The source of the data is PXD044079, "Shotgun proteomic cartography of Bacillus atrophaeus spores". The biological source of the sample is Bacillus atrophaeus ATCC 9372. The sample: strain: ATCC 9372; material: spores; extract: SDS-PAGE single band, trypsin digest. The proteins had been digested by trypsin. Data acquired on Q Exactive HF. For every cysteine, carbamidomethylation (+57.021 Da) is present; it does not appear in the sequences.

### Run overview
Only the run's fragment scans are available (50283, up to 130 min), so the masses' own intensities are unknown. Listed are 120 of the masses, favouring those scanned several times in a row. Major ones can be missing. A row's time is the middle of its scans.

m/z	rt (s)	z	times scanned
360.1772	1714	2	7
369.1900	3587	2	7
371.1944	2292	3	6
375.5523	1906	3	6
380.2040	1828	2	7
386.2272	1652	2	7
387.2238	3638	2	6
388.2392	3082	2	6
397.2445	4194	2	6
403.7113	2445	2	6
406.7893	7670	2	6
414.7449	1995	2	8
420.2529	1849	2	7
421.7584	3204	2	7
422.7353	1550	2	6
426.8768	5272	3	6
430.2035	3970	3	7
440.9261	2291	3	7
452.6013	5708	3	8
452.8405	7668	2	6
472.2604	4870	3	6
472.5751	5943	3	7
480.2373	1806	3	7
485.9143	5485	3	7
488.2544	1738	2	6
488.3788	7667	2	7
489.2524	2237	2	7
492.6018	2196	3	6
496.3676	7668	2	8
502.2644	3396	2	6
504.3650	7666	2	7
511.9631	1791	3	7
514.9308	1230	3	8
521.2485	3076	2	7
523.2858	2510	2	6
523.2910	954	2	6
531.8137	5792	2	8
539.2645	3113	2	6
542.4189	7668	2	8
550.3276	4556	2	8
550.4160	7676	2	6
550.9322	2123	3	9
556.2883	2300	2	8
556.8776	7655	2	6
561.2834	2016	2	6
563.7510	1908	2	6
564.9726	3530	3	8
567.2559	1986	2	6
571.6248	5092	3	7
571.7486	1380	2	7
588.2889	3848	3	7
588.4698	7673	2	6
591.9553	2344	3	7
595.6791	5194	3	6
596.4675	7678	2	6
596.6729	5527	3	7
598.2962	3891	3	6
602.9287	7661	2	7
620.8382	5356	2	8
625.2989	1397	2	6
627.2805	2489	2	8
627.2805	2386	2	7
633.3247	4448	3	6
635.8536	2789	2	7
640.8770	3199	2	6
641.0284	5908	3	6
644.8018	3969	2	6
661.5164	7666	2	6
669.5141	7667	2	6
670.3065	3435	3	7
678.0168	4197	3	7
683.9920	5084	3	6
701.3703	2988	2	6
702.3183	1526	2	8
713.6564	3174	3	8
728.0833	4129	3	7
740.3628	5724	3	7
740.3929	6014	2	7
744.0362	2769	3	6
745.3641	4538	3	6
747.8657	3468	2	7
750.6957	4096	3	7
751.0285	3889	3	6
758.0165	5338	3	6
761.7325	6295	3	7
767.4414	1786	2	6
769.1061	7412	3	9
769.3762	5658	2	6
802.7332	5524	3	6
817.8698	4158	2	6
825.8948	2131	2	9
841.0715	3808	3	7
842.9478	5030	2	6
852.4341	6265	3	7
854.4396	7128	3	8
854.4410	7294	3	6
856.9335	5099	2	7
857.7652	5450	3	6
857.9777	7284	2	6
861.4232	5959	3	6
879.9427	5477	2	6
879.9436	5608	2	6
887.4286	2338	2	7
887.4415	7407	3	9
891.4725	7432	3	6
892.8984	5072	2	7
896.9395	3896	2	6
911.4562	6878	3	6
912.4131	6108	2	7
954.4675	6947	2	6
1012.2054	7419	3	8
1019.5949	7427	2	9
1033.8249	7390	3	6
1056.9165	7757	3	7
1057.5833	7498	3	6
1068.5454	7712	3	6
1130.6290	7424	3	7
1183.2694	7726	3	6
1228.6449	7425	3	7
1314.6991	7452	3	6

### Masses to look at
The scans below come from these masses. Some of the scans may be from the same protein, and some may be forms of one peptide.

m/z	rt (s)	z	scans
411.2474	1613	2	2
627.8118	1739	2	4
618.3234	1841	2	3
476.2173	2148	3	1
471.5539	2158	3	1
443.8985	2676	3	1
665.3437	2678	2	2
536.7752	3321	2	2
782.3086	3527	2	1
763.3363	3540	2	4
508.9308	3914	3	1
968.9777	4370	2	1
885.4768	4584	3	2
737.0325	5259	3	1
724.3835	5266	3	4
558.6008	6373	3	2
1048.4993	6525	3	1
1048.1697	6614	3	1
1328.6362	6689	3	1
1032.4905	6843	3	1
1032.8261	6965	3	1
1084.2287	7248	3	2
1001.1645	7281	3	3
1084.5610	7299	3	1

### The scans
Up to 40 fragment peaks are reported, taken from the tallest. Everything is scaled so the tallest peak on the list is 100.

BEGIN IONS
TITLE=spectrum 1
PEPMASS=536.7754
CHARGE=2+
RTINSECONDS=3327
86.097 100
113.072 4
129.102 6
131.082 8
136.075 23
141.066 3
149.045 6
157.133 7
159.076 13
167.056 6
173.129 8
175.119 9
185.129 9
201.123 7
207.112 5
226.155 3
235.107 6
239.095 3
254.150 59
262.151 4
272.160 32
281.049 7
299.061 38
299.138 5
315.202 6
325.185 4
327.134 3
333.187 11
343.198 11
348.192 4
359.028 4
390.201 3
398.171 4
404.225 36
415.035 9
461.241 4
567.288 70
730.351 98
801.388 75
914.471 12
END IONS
Peak labels: y1+ +R at 175.119, y2+ +S at 262.151, y3+ +A at 333.187, y4+ +A at 404.225, y5+ +Y at 567.288, y6+ +Y at 730.351, y7+ +A at 801.388, y8+ +L at 914.471, b2+ +AS at 159.076, b3+ +L at 272.160, b4+ +A at 343.198, b2-H2O+ at 141.066, b3-H2O+ at 254.150, b4-H2O+ at 325.185, a2+ at 131.082, a4+ at 315.202, internal-LA-CO at 157.133, internal-SL-CO at 173.129, internal-LA at 185.129, internal-SL at 201.123, internal-AY-CO at 207.112, internal-AY at 235.107, internal-YY-CO at 299.138, internal-YY at 327.134, internal-LAY at 348.192, internal-AYY at 398.171, immonium L/I at 86.097, immonium Y at 136.075
Peptide call: ASLAYYAASR, 0.99
From: Metalloprotease (BATR1942_06230, A0ABM5LWT2)

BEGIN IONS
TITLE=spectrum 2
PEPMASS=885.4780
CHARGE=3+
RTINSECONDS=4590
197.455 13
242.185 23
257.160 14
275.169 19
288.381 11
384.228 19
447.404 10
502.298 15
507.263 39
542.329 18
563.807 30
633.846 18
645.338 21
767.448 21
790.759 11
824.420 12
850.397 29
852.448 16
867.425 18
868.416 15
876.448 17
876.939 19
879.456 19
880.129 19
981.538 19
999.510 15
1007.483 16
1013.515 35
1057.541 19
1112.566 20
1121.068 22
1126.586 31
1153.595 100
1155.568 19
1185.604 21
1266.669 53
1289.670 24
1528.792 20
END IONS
Peak labels: y2+ +QK at 275.169, y4+ +QV at 502.298, y6+ +HK at 767.448, y6++ at 384.228, y8+ +VD at 981.538, y10+ +GD at 1153.595, y11+ +I at 1266.669, y11++ at 633.846, y13+ +YV at 1528.792, y19++ at 1121.068, b5+ at 542.329, b9+ at 1013.515, b9++ at 507.263, b10++ +L at 563.807, b11+ +Y at 1289.670, b11++ at 645.338, y2-H2O+ at 257.160, y19-NH3++ at 1112.566, p-H2O+++ at 879.456, internal-LK at 242.185
Peptide call: TALKQDQLDLYVIGDVDHKQVQK, 0.99
From: Metalloprotease (BATR1942_06230, A0ABM5LWT2)

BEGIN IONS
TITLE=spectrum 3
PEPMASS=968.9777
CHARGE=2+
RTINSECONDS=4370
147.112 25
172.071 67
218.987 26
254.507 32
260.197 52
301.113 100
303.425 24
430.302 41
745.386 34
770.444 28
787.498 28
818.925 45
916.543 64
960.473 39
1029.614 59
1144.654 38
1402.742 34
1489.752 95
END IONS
Peak labels: y1+ +K at 147.112, y2+ +I at 260.197, y4+ +AV at 430.302, y7+ +QTK at 787.498, y8+ +E at 916.543, y9+ +I at 1029.614, y10+ +D at 1144.654, y12+ +EE at 1402.742, y13+ +S at 1489.752, y13++ at 745.386, y14++ +F at 818.925, b2+ +NG at 172.071, b3+ +E at 301.113, p-NH3++ at 960.473
Peptide call: NGEFSEEDIEQTKAVIK, 0.99
From: Metalloprotease (BATR1942_06230, A0ABM5LWT2)

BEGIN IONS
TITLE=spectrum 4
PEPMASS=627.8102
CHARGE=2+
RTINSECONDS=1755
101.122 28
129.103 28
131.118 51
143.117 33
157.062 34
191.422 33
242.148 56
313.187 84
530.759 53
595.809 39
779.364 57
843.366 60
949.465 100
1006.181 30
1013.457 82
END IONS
Peak labels: y6+ at 843.366, y8+ +AV at 1013.457, b2+ +IQ at 242.148, b3+ +A at 313.187, y6-CH4SO+ at 779.364, p-CH4SO++ at 595.809
Peptide call: IQAVYDDKM(+15.99)R, 0.90
From: Metalloprotease (BATR1942_06230, A0ABM5LWT2)

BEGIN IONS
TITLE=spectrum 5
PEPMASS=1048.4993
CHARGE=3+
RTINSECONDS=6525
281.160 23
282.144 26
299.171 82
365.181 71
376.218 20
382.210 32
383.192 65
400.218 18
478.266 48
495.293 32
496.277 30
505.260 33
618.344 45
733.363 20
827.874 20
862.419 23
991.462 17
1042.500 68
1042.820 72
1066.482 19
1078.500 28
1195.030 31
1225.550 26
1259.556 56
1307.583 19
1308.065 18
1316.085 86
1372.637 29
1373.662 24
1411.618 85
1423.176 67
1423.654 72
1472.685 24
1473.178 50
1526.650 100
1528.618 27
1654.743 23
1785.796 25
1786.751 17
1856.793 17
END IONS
Peak labels: y3+ +QTK at 376.218, y4+ +E at 505.260, y5+ +I at 618.344, y6+ +D at 733.363, y7+ +E at 862.419, y8+ +E at 991.462, y9+ +S at 1078.500, y10+ +F at 1225.550, y12+ +GE at 1411.618, y13+ +N(+0.98) at 1526.650, y14+ +K at 1654.743, y14++ at 827.874, y15+ +M at 1785.796, y16+ +A at 1856.793, y18++ +FQ at 1066.482, y20++ +EQ at 1195.030, y21++ +E at 1259.556, y22++ +I at 1316.085, y23++ +I at 1372.637, y24++ +T at 1423.176, y25++ +V at 1472.685, b3+ +QAV at 299.171, b4+ +T at 400.218, y22-NH3++ at 1307.583, b3-H2O+ at 281.160, b3-NH3+ at 282.144, b4-H2O+ at 382.210, b4-NH3+ at 383.192, b5-H2O+ at 495.293, b5-NH3+ at 496.277, p-H2O+++ at 1042.500, p-NH3+++ at 1042.820, y25++ M+1 at 1473.178
Peptide call: QAVTIIEEQFQAMKN(+0.98)GEFSEEDIEQTK, 0.99
From: Metalloprotease (BATR1942_06230, A0ABM5LWT2)

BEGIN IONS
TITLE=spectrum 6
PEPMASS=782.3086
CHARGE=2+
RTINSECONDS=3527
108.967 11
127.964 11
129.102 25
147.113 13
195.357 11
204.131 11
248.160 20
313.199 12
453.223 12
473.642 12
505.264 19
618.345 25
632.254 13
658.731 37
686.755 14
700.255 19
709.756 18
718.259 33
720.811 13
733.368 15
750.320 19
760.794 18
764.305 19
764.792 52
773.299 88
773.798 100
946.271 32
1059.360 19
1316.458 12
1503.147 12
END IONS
Peak labels: y1+ +K at 147.113, y2+ +T at 248.160, y4+ +EQ at 505.264, y5+ +I at 618.345, y6+ +D at 733.368, b8+ at 946.271, b9+ +I at 1059.360, b11+ +EQ at 1316.458, y1-H2O+ at 129.102, p-H2O++ at 773.299, p-NH3++ at 773.798
Peptide call: NGEFSEEDIEQTK plus a calcium ion in place of two protons (+37.947 Da), site not determined, 0.40; else none of these, 0.60
From: Metalloprotease (BATR1942_06230, A0ABM5LWT2), if the peptide is right

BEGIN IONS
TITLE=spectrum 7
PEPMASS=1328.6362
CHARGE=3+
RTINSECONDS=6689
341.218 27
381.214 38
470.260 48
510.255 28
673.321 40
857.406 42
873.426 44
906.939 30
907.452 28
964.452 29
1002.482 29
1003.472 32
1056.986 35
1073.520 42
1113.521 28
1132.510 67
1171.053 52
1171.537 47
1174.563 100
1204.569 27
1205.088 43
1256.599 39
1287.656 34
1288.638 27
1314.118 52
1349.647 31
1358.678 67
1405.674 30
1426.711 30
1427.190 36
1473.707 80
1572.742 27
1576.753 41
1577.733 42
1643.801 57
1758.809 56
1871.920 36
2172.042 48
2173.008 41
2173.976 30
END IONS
Peak labels: y3+ +AYK at 381.214, y4+ +E at 510.255, y5+ +Y at 673.321, y7+ +SL at 873.426, y8+ +E at 1002.482, y9+ +A at 1073.520, y10+ +T at 1174.563, y11+ +I at 1287.656, y12+ +A at 1358.678, y13+ +D at 1473.707, y15+ +AV at 1643.801, y16+ +D at 1758.809, y17+ +I at 1871.920, y20+ +NGE at 2172.042, y22++ +HV at 1204.569, y26++ at 1426.711, b3+ +LVQ at 341.218, b4+ +E at 470.260, b8+ at 1003.472, b9+ +E at 1132.510, b13+ at 1576.753, b14++ +H at 857.406, b15++ +V at 906.939, b18++ +NGE at 1056.986, b19++ +I at 1113.521, b20++ +D at 1171.053, b25++ at 1405.674
Peptide call: LVQEMCKNEPYALHVNGEIDAVDAITAESLYEAYK, 0.99
From: Metalloprotease (BATR1942_06230, A0ABM5LWT2)

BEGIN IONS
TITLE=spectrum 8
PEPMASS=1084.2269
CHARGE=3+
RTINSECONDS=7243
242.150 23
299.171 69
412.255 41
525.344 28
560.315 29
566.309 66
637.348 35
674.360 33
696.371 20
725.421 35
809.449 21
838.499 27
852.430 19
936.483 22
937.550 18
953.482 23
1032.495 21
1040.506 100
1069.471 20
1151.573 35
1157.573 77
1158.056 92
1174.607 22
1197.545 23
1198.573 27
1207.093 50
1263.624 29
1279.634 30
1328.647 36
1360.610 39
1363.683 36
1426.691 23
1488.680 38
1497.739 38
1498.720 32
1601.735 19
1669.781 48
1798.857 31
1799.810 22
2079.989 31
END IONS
Peak labels: y4+ at 560.315, y5+ +N at 674.360, y7+ +YV at 936.483, y9+ +SQ at 1151.573, y10+ +Q at 1279.634, y11+ +F at 1426.691, y12+ +A at 1497.739, y14+ +GD at 1669.781, y15+ +E at 1798.857, y18+ +PAL at 2079.989, y18++ at 1040.506, y20++ +FS at 1157.573, y21++ +V at 1207.093, y22++ +L at 1263.624, y24++ +AE at 1363.683, b3+ +GLQ at 299.171, b4+ +L at 412.255, b5+ +L at 525.344, b7+ +AE at 725.421, b8+ +L at 838.499, y21-NH3++ at 1198.573, internal-LQ at 242.150
Peptide call: GLQLLAELVFSPALEGDAFQSQYVNQEKR, 0.99
From: Metalloprotease (BATR1942_06230, A0ABM5LWT2)

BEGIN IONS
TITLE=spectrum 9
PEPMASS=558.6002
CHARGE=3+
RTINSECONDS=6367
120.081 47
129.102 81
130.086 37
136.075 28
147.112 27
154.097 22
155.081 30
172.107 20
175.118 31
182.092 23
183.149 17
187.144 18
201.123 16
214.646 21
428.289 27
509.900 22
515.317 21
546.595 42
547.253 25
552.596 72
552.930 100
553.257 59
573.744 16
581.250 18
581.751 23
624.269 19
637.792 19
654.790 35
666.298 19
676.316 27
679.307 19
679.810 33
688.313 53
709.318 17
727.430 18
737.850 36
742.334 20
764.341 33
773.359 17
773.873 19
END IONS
Peak labels: y1+ +K at 147.112, y9++ at 581.250, y10++ +I at 637.792, y11++ +T at 688.313, y12++ +V at 737.850, y13++ +A at 773.359, y1-H2O+ at 129.102, y1-NH3+ at 130.086, y11-H2O++ at 679.307, y11-NH3++ at 679.810, b2-H2O+ at 182.092, a2+ at 172.107, p-H2O+++ at 552.596, p-NH3+++ at 552.930, internal-VT at 201.123, immonium F at 120.081, y9++ M+1 at 581.751
Peptide call: QAVTIIEEQFQAMK + a calcium ion in place of two protons (+37.947 Da) (site open), 0.40; else none of these, 0.60
From: Metalloprotease (BATR1942_06230, A0ABM5LWT2), if the peptide is right

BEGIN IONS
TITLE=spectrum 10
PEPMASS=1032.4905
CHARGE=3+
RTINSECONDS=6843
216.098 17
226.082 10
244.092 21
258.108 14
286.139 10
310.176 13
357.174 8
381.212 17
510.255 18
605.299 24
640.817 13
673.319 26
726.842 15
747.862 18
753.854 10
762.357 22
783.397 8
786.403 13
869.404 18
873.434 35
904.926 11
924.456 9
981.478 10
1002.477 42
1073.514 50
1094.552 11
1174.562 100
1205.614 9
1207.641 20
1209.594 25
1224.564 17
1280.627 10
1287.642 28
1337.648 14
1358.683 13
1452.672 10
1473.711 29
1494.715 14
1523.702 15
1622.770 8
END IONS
Relative to scan 7, the neutral mass is about 888.44 Da lighter. Recurring here: that scan's y5+, y7+, y8+, y9+, y10+, y11+, y12+ and y13+. Moved by the same mass, divided by the ion's charge: scan 7's b20++ to 726.842 (b13++ here).
Peak labels: y2+ +YK at 310.176, y3+ +A at 381.212, y4+ +E at 510.255, y5+ +Y at 673.319, y6+ +L at 786.403, y7+ +S at 873.434, y8+ +E at 1002.477, y9+ +A at 1073.514, y10+ +T at 1174.562, y11+ +I at 1287.642, y12+ +A at 1358.683, y13+ +D at 1473.711, b2+ +NE at 244.092, b8+ at 924.456, b11+ +NGE at 1224.564, b12+ +I at 1337.648, b13+ +D at 1452.672, b13++ at 726.842, b14+ +A at 1523.702, b14++ at 762.357, b15+ +V at 1622.770, b16++ +D at 869.404, b17++ +A at 904.926, b2-H2O+ at 226.082, a2+ at 216.098, internal-DAV at 286.139, internal-AVDA at 357.174
Peptide call: NEPYALHVNGEIDAVDAITAESLYEAYK, 0.90
From: Metalloprotease (BATR1942_06230, A0ABM5LWT2)

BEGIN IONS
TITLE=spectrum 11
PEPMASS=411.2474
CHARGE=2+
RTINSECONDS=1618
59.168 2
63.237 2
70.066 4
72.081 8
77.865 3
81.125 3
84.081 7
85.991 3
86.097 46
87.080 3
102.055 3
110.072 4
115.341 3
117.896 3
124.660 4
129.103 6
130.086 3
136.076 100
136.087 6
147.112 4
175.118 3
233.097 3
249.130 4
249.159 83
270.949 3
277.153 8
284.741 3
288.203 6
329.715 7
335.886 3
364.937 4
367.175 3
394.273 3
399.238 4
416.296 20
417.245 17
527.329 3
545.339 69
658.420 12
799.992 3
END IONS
Peak labels: y1+ +K at 147.112, y4+ +VGN at 417.245, y5+ +K at 545.339, y6+ +I at 658.420, y6++ at 329.715, b2+ +YI at 277.153, y1-H2O+ at 129.103, y1-NH3+ at 130.086, a2+ at 249.159, immonium V at 72.081, immonium K-NH3 at 84.081, immonium L/I at 86.097, immonium Y at 136.076
Peptide call: YIKVGNK, 0.95
From: Type II toxin-antitoxin system HicA family toxin (BATR1942_00130, A0ABN3Z500)

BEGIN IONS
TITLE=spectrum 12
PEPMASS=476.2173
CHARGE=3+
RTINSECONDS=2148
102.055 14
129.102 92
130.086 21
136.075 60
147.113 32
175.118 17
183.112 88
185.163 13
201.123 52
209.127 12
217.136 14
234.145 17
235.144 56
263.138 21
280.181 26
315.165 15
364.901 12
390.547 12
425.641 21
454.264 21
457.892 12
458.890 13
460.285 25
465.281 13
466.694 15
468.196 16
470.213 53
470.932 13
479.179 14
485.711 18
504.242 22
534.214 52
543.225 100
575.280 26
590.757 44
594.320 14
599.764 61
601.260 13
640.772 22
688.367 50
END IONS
Peak labels: y1+ +K at 147.113, y4+ +KQG at 460.285, y5++ +V at 280.181, y8++ +E(+37.95)ED at 485.711, y9++ +D at 543.225, y10++ +I at 599.764, b11++ at 640.772, y1-H2O+ at 129.102, y1-NH3+ at 130.086, y3-NH3+ at 315.165, y9-H2O++ at 534.214, y10-H2O++ at 590.757, a1+ at 102.055, a2+ at 201.123, p-H2O+++ at 470.213
Peptide call: EVIDEEDVKQGK plus a calcium ion in place of two protons (+37.947 Da), site not determined, 0.90
From: Metalloprotease (BATR1942_06230, A0ABM5LWT2)

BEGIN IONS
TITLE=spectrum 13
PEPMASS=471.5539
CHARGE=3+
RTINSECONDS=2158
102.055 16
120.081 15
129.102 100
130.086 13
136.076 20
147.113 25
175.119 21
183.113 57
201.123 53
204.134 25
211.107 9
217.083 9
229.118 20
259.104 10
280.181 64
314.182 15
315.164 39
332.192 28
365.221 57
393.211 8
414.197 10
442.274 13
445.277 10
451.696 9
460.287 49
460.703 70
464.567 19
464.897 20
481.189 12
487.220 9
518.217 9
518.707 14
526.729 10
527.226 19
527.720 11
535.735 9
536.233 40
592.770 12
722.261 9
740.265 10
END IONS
Against scan 12, this peptide measures about 13.99 Da lighter. The peaks in common include scan 12's y1+, y4+ and y5++. Shifted by that mass, divided by the ion's charge: scan 12's y9++ to 536.233, y10++ to 592.770.
Peak labels: y1+ +K at 147.113, y2+ +G at 204.134, y3+ +Q at 332.192, y4+ +K at 460.287, y5++ +V at 280.181, y7++ +E(+23.96)D at 414.197, y9++ +DE at 536.233, y10++ +I at 592.770, b2+ +EV at 229.118, y1-H2O+ at 129.102, y1-NH3+ at 130.086, y3-H2O+ at 314.182, y3-NH3+ at 315.164, y4-H2O+ at 442.274, y9-H2O++ at 527.226, y9-NH3++ at 527.720, b2-H2O+ at 211.107, a1+ at 102.055, a2+ at 201.123
Peptide call: EVIDEEDVKQGK and an aluminium ion in place of three protons (+23.958 Da), position not fixed by the fragments, 0.90
From: Metalloprotease (BATR1942_06230, A0ABM5LWT2)

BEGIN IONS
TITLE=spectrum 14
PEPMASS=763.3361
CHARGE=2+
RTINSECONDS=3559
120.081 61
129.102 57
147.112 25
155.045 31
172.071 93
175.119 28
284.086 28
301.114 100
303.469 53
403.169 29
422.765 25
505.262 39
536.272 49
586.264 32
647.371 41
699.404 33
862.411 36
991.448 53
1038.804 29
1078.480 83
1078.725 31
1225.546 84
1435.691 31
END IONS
Relative to scan 3, the neutral mass is about 411.28 Da lighter. Shared peaks include scan 3's b2+, b3+ and y1+. Moved by the same mass: scan 3's y8+ to 505.262 (y4+ here), y12+ to 991.448 (y8+ here), y13+ to 1078.480 (y9+ here).
Peak labels: y1+ +K at 147.112, y4+ +EQT at 505.262, y7+ +EDI at 862.411, y8+ +E at 991.448, y9+ +S at 1078.480, y10+ +F at 1225.546, b2+ +NG at 172.071, b3+ +E at 301.114, y1-H2O+ at 129.102, b2-NH3+ at 155.045, b3-NH3+ at 284.086, immonium F at 120.081
Peptide call: NGEFSEEDIEQTK, 0.99
From: Metalloprotease (BATR1942_06230, A0ABM5LWT2)

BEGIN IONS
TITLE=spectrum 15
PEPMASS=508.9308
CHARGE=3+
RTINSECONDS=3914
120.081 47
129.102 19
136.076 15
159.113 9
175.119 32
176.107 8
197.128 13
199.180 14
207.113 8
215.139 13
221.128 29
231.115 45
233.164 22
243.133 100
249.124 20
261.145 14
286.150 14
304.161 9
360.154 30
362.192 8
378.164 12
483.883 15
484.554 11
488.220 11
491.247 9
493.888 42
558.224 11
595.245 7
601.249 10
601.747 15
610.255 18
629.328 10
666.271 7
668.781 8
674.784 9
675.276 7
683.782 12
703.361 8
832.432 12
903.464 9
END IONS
Peak labels: none made
Peptide call: no peptide assigned

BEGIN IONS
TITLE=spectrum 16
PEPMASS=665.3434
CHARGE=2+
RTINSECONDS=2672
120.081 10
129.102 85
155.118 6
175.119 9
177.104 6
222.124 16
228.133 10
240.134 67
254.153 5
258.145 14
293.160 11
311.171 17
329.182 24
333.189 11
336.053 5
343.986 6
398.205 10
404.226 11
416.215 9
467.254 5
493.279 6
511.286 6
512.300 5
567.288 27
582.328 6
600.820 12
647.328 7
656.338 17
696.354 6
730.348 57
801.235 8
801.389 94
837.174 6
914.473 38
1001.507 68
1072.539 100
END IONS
Compared with scan 1, the neutral mass is about 257.14 Da heavier. Shared peaks include that scan's y1+, y3+, y4+, y5+, y6+, y7+ and y8+. Shifted by that mass: that scan's b2+ to 416.215 (b4+ here).
Peak labels: y1+ +R at 175.119, y3+ +AS at 333.189, y4+ +A at 404.226, y5+ +Y at 567.288, y6+ +Y at 730.348, y7+ +A at 801.389, y8+ +L at 914.473, y9+ +S at 1001.507, y10+ +A at 1072.539, y11++ +K at 600.820, b2+ +EK at 258.145, b3+ +A at 329.182, b4+ +S at 416.215, b2-H2O+ at 240.134, b3-H2O+ at 311.171, b4-H2O+ at 398.205, b5-H2O+ at 511.286, b6-H2O+ at 582.328, p-H2O++ at 656.338
Peptide call: EKASLAYYAASR, 0.99
From: Metalloprotease (BATR1942_06230, A0ABM5LWT2)

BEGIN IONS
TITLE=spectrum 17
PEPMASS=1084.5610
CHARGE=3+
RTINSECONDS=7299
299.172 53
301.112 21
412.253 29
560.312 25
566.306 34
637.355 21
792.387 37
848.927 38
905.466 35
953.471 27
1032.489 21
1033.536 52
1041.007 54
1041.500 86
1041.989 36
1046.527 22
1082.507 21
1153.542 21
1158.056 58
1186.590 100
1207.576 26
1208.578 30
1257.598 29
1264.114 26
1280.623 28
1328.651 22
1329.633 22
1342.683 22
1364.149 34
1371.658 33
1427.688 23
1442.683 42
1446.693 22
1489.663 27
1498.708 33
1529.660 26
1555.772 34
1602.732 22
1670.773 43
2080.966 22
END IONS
Relative to scan 8, the neutral mass is about 1.00 Da heavier. Shared peaks include scan 8's b3+, b4+ and y4+. Shifted by that mass, divided by the ion's charge: that scan's y10+ to 1280.623, y11+ to 1427.688, y14+ to 1670.773, y18+ to 2080.966, y18++ to 1041.007.
Peak labels: y4+ at 560.312, y10+ at 1280.623, y11+ +F at 1427.688, y12+ +A at 1498.708, y14+ +GD at 1670.773, y18+ at 2080.966, y18++ at 1041.007, y20++ +FS at 1158.056, y21++ +V at 1207.576, y22++ +L at 1264.114, y23++ +E at 1328.651, y24++ +A at 1364.149, b3+ +GLQ at 299.172, b4+ +L at 412.253, y18-NH3++ at 1032.489, y18++ M+1 at 1041.500
Peptide call: GLQLLAELVFSPALEGDAFQSQYVN(+0.98)QEKR, 0.55; else GLQLLAELVFSPALEGDAFQ(+0.98)SQYVNQEKR, 0.15; else GLQLLAELVFSPALEGDAFQSQ(+0.98)YVNQEKR, 0.15; else none of these, 0.15
The peaks do not settle the modification site.
From: Metalloprotease (BATR1942_06230, A0ABM5LWT2)

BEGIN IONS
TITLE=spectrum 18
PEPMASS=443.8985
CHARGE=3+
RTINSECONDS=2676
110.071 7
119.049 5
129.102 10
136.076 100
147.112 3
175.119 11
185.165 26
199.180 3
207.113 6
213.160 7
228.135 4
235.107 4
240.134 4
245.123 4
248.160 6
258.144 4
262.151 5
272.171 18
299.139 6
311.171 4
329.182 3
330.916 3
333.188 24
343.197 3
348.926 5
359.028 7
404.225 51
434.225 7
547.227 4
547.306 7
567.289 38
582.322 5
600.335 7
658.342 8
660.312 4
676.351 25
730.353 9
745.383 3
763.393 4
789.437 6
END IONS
Same neutral mass as scan 16, at another charge and at about the same time. Shared peaks include scan 16's b2+, b3+, y1+, y3+, y4+, y5+ and y6+.
Peak labels: y1+ +R at 175.119, y2+ +S at 262.151, y3+ +A at 333.188, y4+ +A at 404.225, y5+ +Y at 567.289, y6+ +Y at 730.353, b2+ +EK at 258.144, b3+ +A at 329.182, b6+ +SLA at 600.335, b7+ +Y at 763.393, y2-NH3+ at 245.123, b2-H2O+ at 240.134, b3-H2O+ at 311.171, b6-H2O+ at 582.322, b7-H2O+ at 745.383, internal-AY-CO at 207.113, internal-AY at 235.107, internal-ASLA at 343.197, immonium Y at 136.076
Peptide call: EKASLAYYAASR, 0.99
From: Metalloprotease (BATR1942_06230, A0ABM5LWT2)
Probably co-isolated: VIEIGETK, 2+, precursor 444.76. Ions: y1+ at 147.112, b2+ at 213.160, y2+ at 248.160, y4+ at 434.225, y5+ at 547.306, y6+ at 676.351, y7+ at 789.437

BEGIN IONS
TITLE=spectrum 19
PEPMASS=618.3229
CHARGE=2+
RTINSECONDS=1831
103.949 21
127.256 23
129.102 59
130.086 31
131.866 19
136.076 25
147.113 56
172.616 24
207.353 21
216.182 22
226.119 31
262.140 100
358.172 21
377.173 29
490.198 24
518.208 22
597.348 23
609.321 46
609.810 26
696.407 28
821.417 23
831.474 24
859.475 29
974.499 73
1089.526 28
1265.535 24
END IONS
Peak labels: y1+ +K at 147.113, y2+ +D at 262.140, y3+ +D at 377.173, b5+ at 597.348, b6+ +V at 696.407, b7+ +Y at 859.475, b8+ +D at 974.499, b9+ +D at 1089.526, y1-H2O+ at 129.102, y1-NH3+ at 130.086, p-H2O++ at 609.321, p-NH3++ at 609.810, immonium Y at 136.076
Peptide call: QRIQAVYDDK, 0.99
From: Metalloprotease (BATR1942_06230, A0ABM5LWT2)

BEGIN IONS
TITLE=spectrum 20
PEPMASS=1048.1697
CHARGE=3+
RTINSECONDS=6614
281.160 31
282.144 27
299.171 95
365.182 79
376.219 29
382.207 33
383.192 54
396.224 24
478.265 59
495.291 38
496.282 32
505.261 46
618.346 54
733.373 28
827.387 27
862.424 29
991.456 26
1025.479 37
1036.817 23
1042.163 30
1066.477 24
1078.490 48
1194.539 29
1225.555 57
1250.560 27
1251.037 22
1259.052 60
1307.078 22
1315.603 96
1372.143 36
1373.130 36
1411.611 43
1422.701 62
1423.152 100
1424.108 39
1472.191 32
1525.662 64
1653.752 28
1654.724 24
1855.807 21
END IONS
Compared with scan 5, this peptide measures about 0.99 Da lighter. Shared peaks include that scan's y4+, y5+, y6+, y7+, y8+, y9+, y10+ and y12+. Shifted by that mass, divided by the ion's charge: that scan's y13+ to 1525.662, y14+ to 1653.752, y14++ to 827.387, y20++ to 1194.539, y21++ to 1259.052.
Peak labels: y3+ +QTK at 376.219, y4+ +E at 505.261, y5+ +I at 618.346, y6+ +D at 733.373, y7+ +E at 862.424, y8+ +E at 991.456, y9+ +S at 1078.490, y10+ +F at 1225.555, y12+ +GE at 1411.611, y13+ +N at 1525.662, y14+ +K at 1653.752, y14++ at 827.387, y20++ at 1194.539, y21++ +E at 1259.052, y22++ +I at 1315.603, y23++ +I at 1372.143, y25++ +VT at 1472.191, b3+ +QAV at 299.171, y21-NH3++ at 1250.560, y22-NH3++ at 1307.078, b3-H2O+ at 281.160, b3-NH3+ at 282.144, b4-H2O+ at 382.207, b4-NH3+ at 383.192, b5-H2O+ at 495.291, b5-NH3+ at 496.282, p-H2O+++ at 1042.163
Peptide call: QAVTIIEEQFQAMKNGEFSEEDIEQTK, 0.99
From: Metalloprotease (BATR1942_06230, A0ABM5LWT2)

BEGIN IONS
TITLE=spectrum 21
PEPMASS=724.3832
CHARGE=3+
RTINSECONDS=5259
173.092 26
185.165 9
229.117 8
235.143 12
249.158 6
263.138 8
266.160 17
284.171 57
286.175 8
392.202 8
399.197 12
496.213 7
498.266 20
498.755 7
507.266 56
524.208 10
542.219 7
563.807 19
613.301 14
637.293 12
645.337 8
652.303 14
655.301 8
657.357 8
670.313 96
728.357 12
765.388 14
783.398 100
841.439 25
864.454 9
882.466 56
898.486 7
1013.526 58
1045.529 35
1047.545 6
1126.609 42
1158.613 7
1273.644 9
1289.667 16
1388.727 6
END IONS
Relative to scan 2, the neutral mass is about 483.28 Da lighter. Recurring here: scan 2's b9+, b9++, b10++, b11+ and b11++. Moved by the same mass, divided by the ion's charge: that scan's y6+ to 284.171 (y2+ here), y8+ to 498.266 (y4+ here), y10+ to 670.313 (y6+ here), y11+ to 783.398 (y7+ here), y11++ to 392.202 (y7++ here).
Peak labels: y2+ +HK at 284.171, y3+ +D at 399.197, y4+ +V at 498.266, y6+ +GD at 670.313, y7+ +I at 783.398, y7++ at 392.202, y8+ +V at 882.466, y9+ +Y at 1045.529, y10+ +L at 1158.613, y11+ +D at 1273.644, b2+ +TA at 173.092, b3+ +L at 286.175, b6+ +KQD at 657.357, b9+ +QLD at 1013.526, b9++ at 507.266, b10+ +L at 1126.609, b10++ at 563.807, b11+ +Y at 1289.667, b11++ at 645.337, b12+ +V at 1388.727, y2-H2O+ at 266.160, y6-H2O+ at 652.303, y7-H2O+ at 765.388, y8-H2O+ at 864.454, b9-NH3++ at 498.755, internal-LD at 229.117, internal-YV-CO at 235.143, internal-YV at 263.138
Peptide call: TALKQDQLDLYVIGDVDHK, 0.99
From: Metalloprotease (BATR1942_06230, A0ABM5LWT2)

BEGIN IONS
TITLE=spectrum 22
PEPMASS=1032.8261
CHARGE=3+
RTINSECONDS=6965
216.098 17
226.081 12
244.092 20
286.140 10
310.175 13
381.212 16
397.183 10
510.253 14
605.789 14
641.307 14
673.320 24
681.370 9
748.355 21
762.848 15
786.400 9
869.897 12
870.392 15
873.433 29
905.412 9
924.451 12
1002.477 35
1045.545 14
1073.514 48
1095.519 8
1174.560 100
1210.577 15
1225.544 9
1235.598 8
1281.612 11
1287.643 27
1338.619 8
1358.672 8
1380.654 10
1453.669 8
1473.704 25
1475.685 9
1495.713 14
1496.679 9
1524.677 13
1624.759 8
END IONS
Against scan 10, this peptide measures about 1.01 Da heavier. The peaks in common include that scan's y6+, y7+, y8+, y9+, y10+, y11+, y12+ and y13+. Shifted by that mass, divided by the ion's charge: scan 10's b11+ to 1225.544, b13+ to 1453.669, b14+ to 1524.677, b14++ to 762.848, b16++ to 869.897.
Peak labels: y2+ +YK at 310.175, y3+ +A at 381.212, y4+ +E at 510.253, y5+ +Y at 673.320, y6+ +L at 786.400, y7+ +S at 873.433, y8+ +E at 1002.477, y9+ +A at 1073.514, y10+ +T at 1174.560, y11+ +I at 1287.643, y12+ +A at 1358.672, y13+ +D at 1473.704, b2+ +NE at 244.092, b8+ at 924.451, b11+ +N(+0.98)GE at 1225.544, b12+ +I at 1338.619, b13+ +D at 1453.669, b14+ +A at 1524.677, b14++ at 762.848, b16++ +VD at 869.897, b17++ +A at 905.412, b27++ at 1475.685, b2-H2O+ at 226.081, a2+ at 216.098, internal-DAV at 286.140, internal-PYALHV at 681.370, b16++ M+1 at 870.392
Peptide call: NEPYALHVN(+0.98)GEIDAVDAITAESLYEAYK, 0.75; else none of these, 0.25
From: Metalloprotease (BATR1942_06230, A0ABM5LWT2), if the peptide is right

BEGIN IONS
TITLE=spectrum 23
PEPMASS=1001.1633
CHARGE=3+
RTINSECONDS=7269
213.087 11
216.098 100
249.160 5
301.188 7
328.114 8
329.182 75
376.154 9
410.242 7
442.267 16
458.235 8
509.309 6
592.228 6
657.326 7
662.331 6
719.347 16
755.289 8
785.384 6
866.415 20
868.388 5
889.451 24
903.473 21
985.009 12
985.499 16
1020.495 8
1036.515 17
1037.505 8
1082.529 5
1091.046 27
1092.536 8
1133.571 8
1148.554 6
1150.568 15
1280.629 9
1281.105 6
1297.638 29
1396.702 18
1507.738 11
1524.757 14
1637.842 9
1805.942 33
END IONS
Peak labels: y4+ at 458.235, y6+ +GF at 662.331, y7+ +G at 719.347, y8+ +F at 866.415, y10+ +GL at 1036.515, y11+ +N at 1150.568, y12+ +F at 1297.638, y13+ +V at 1396.702, y14+ +Q at 1524.757, y15+ +L at 1637.842, y17+ +PA at 1805.942, y17++ at 903.473, y18++ +Y at 985.009, y20++ +PD at 1091.046, y21++ +D at 1148.554, y23++ +YT at 1280.629, b2+ +TN at 216.098, b3+ +I at 329.182, b4+ +I at 442.267, y14-NH3+ at 1507.738, y20-NH3++ at 1082.529, a3+ at 301.188, internal-DP at 213.087, internal-DPD at 328.114, internal-PDY at 376.154, internal-PALQ at 410.242, internal-PALQV at 509.309, internal-PDYPAL at 657.326
Peptide call: TNIIYTDPDYPALQVFNGLFGGFSHSK, 0.99
From: Metalloprotease (BATR1942_06230, A0ABM5LWT2)

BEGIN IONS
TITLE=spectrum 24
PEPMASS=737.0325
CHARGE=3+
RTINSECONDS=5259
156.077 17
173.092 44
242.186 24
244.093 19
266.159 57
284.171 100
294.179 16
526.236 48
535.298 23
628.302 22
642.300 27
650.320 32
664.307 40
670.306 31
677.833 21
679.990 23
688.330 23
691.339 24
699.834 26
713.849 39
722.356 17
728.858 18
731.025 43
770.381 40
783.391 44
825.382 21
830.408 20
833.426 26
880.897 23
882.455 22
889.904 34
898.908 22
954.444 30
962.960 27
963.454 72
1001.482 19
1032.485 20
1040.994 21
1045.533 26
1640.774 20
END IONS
Peak labels: y2+ +HK at 284.171, y6+ at 670.306, y7+ +I at 783.391, y8+ +V at 882.455, y9+ +Y at 1045.533, b2+ +TA at 173.092, b9++ at 526.236, b11++ +LY at 664.307, b12++ +V at 713.849, b13++ +I at 770.381, b17++ at 963.454, y2-H2O+ at 266.159, y11-H2O++ at 628.302, y14-H2O++ at 825.382, y15-NH3++ at 889.904, b17-H2O++ at 954.444, p-H2O+++ at 731.025, internal-LK at 242.186
Peptide call: TALKQDQLDLYVIGDVDHK, carrying a calcium ion in place of two protons (+37.947 Da) at an undetermined site, 0.40; else none of these, 0.60
From: Metalloprotease (BATR1942_06230, A0ABM5LWT2), if the peptide is right

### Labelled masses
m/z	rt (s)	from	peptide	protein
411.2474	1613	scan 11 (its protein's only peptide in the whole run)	YIKVGNK	Type II toxin-antitoxin system HicA family toxin (A0ABN3Z500) (rests on one peptide)
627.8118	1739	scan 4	IQAVYDDKM(+15.99)R	Metalloprotease (A0ABM5LWT2)
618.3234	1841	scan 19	QRIQAVYDDK	Metalloprotease (A0ABM5LWT2)
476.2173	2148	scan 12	EVIDEEDVKQGK with a calcium ion in place of two protons (+37.947 Da); the site is not settled	Metalloprotease (A0ABM5LWT2)
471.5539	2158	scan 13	EVIDEEDVKQGK and an aluminium ion in place of three protons (+23.958 Da), position not fixed by the fragments	Metalloprotease (A0ABM5LWT2)
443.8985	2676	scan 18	EKASLAYYAASR	Metalloprotease (A0ABM5LWT2)
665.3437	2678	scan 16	EKASLAYYAASR	Metalloprotease (A0ABM5LWT2)
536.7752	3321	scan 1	ASLAYYAASR	Metalloprotease (A0ABM5LWT2)
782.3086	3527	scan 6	NGEFSEEDIEQTK and a calcium ion in place of two protons (+37.947 Da), position not fixed by the fragments (only a guess)	Metalloprotease (A0ABM5LWT2), if the peptide is right
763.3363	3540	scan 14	NGEFSEEDIEQTK	Metalloprotease (A0ABM5LWT2)
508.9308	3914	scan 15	unknown	-
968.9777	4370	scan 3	NGEFSEEDIEQTKAVIK	Metalloprotease (A0ABM5LWT2)
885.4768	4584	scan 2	TALKQDQLDLYVIGDVDHKQVQK	Metalloprotease (A0ABM5LWT2)
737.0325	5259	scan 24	TALKQDQLDLYVIGDVDHK with a calcium ion in place of two protons (+37.947 Da); the site is not settled (only a guess)	Metalloprotease (A0ABM5LWT2), if the peptide is right
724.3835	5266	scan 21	TALKQDQLDLYVIGDVDHK	Metalloprotease (A0ABM5LWT2)
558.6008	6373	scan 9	QAVTIIEEQFQAMK with a calcium ion in place of two protons (+37.947 Da); the site is not settled (only a guess)	Metalloprotease (A0ABM5LWT2), if the peptide is right
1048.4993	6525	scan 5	QAVTIIEEQFQAMKN(+0.98)GEFSEEDIEQTK	Metalloprotease (A0ABM5LWT2)
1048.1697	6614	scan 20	QAVTIIEEQFQAMKNGEFSEEDIEQTK	Metalloprotease (A0ABM5LWT2)
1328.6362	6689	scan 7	LVQEMCKNEPYALHVNGEIDAVDAITAESLYEAYK	Metalloprotease (A0ABM5LWT2)
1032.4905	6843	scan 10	NEPYALHVNGEIDAVDAITAESLYEAYK	Metalloprotease (A0ABM5LWT2)
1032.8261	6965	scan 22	NEPYALHVN(+0.98)GEIDAVDAITAESLYEAYK (uncertain)	Metalloprotease (A0ABM5LWT2), if the peptide is right
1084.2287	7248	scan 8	GLQLLAELVFSPALEGDAFQSQYVNQEKR	Metalloprotease (A0ABM5LWT2)
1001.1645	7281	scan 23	TNIIYTDPDYPALQVFNGLFGGFSHSK	Metalloprotease (A0ABM5LWT2)
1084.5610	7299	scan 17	GLQLLAELVFSPALEGDAFQSQYVN(+0.98)QEKR (site uncertain)	Metalloprotease (A0ABM5LWT2)

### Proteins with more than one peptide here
- Scans 1, 2, 3, 4, 5, 7, 8, 10, 12, 13, 14, 16, 17, 18, 19, 20, 21 and 23: 14 peptides of Metalloprotease (BATR1942_06230, A0ABM5LWT2). These scans cover residues 112-140, 144-155, 161-218, 247-258, 265-291, 298-309 and 330-360 of its 426 residues. Scans 6, 9, 22 and 24 may belong here too.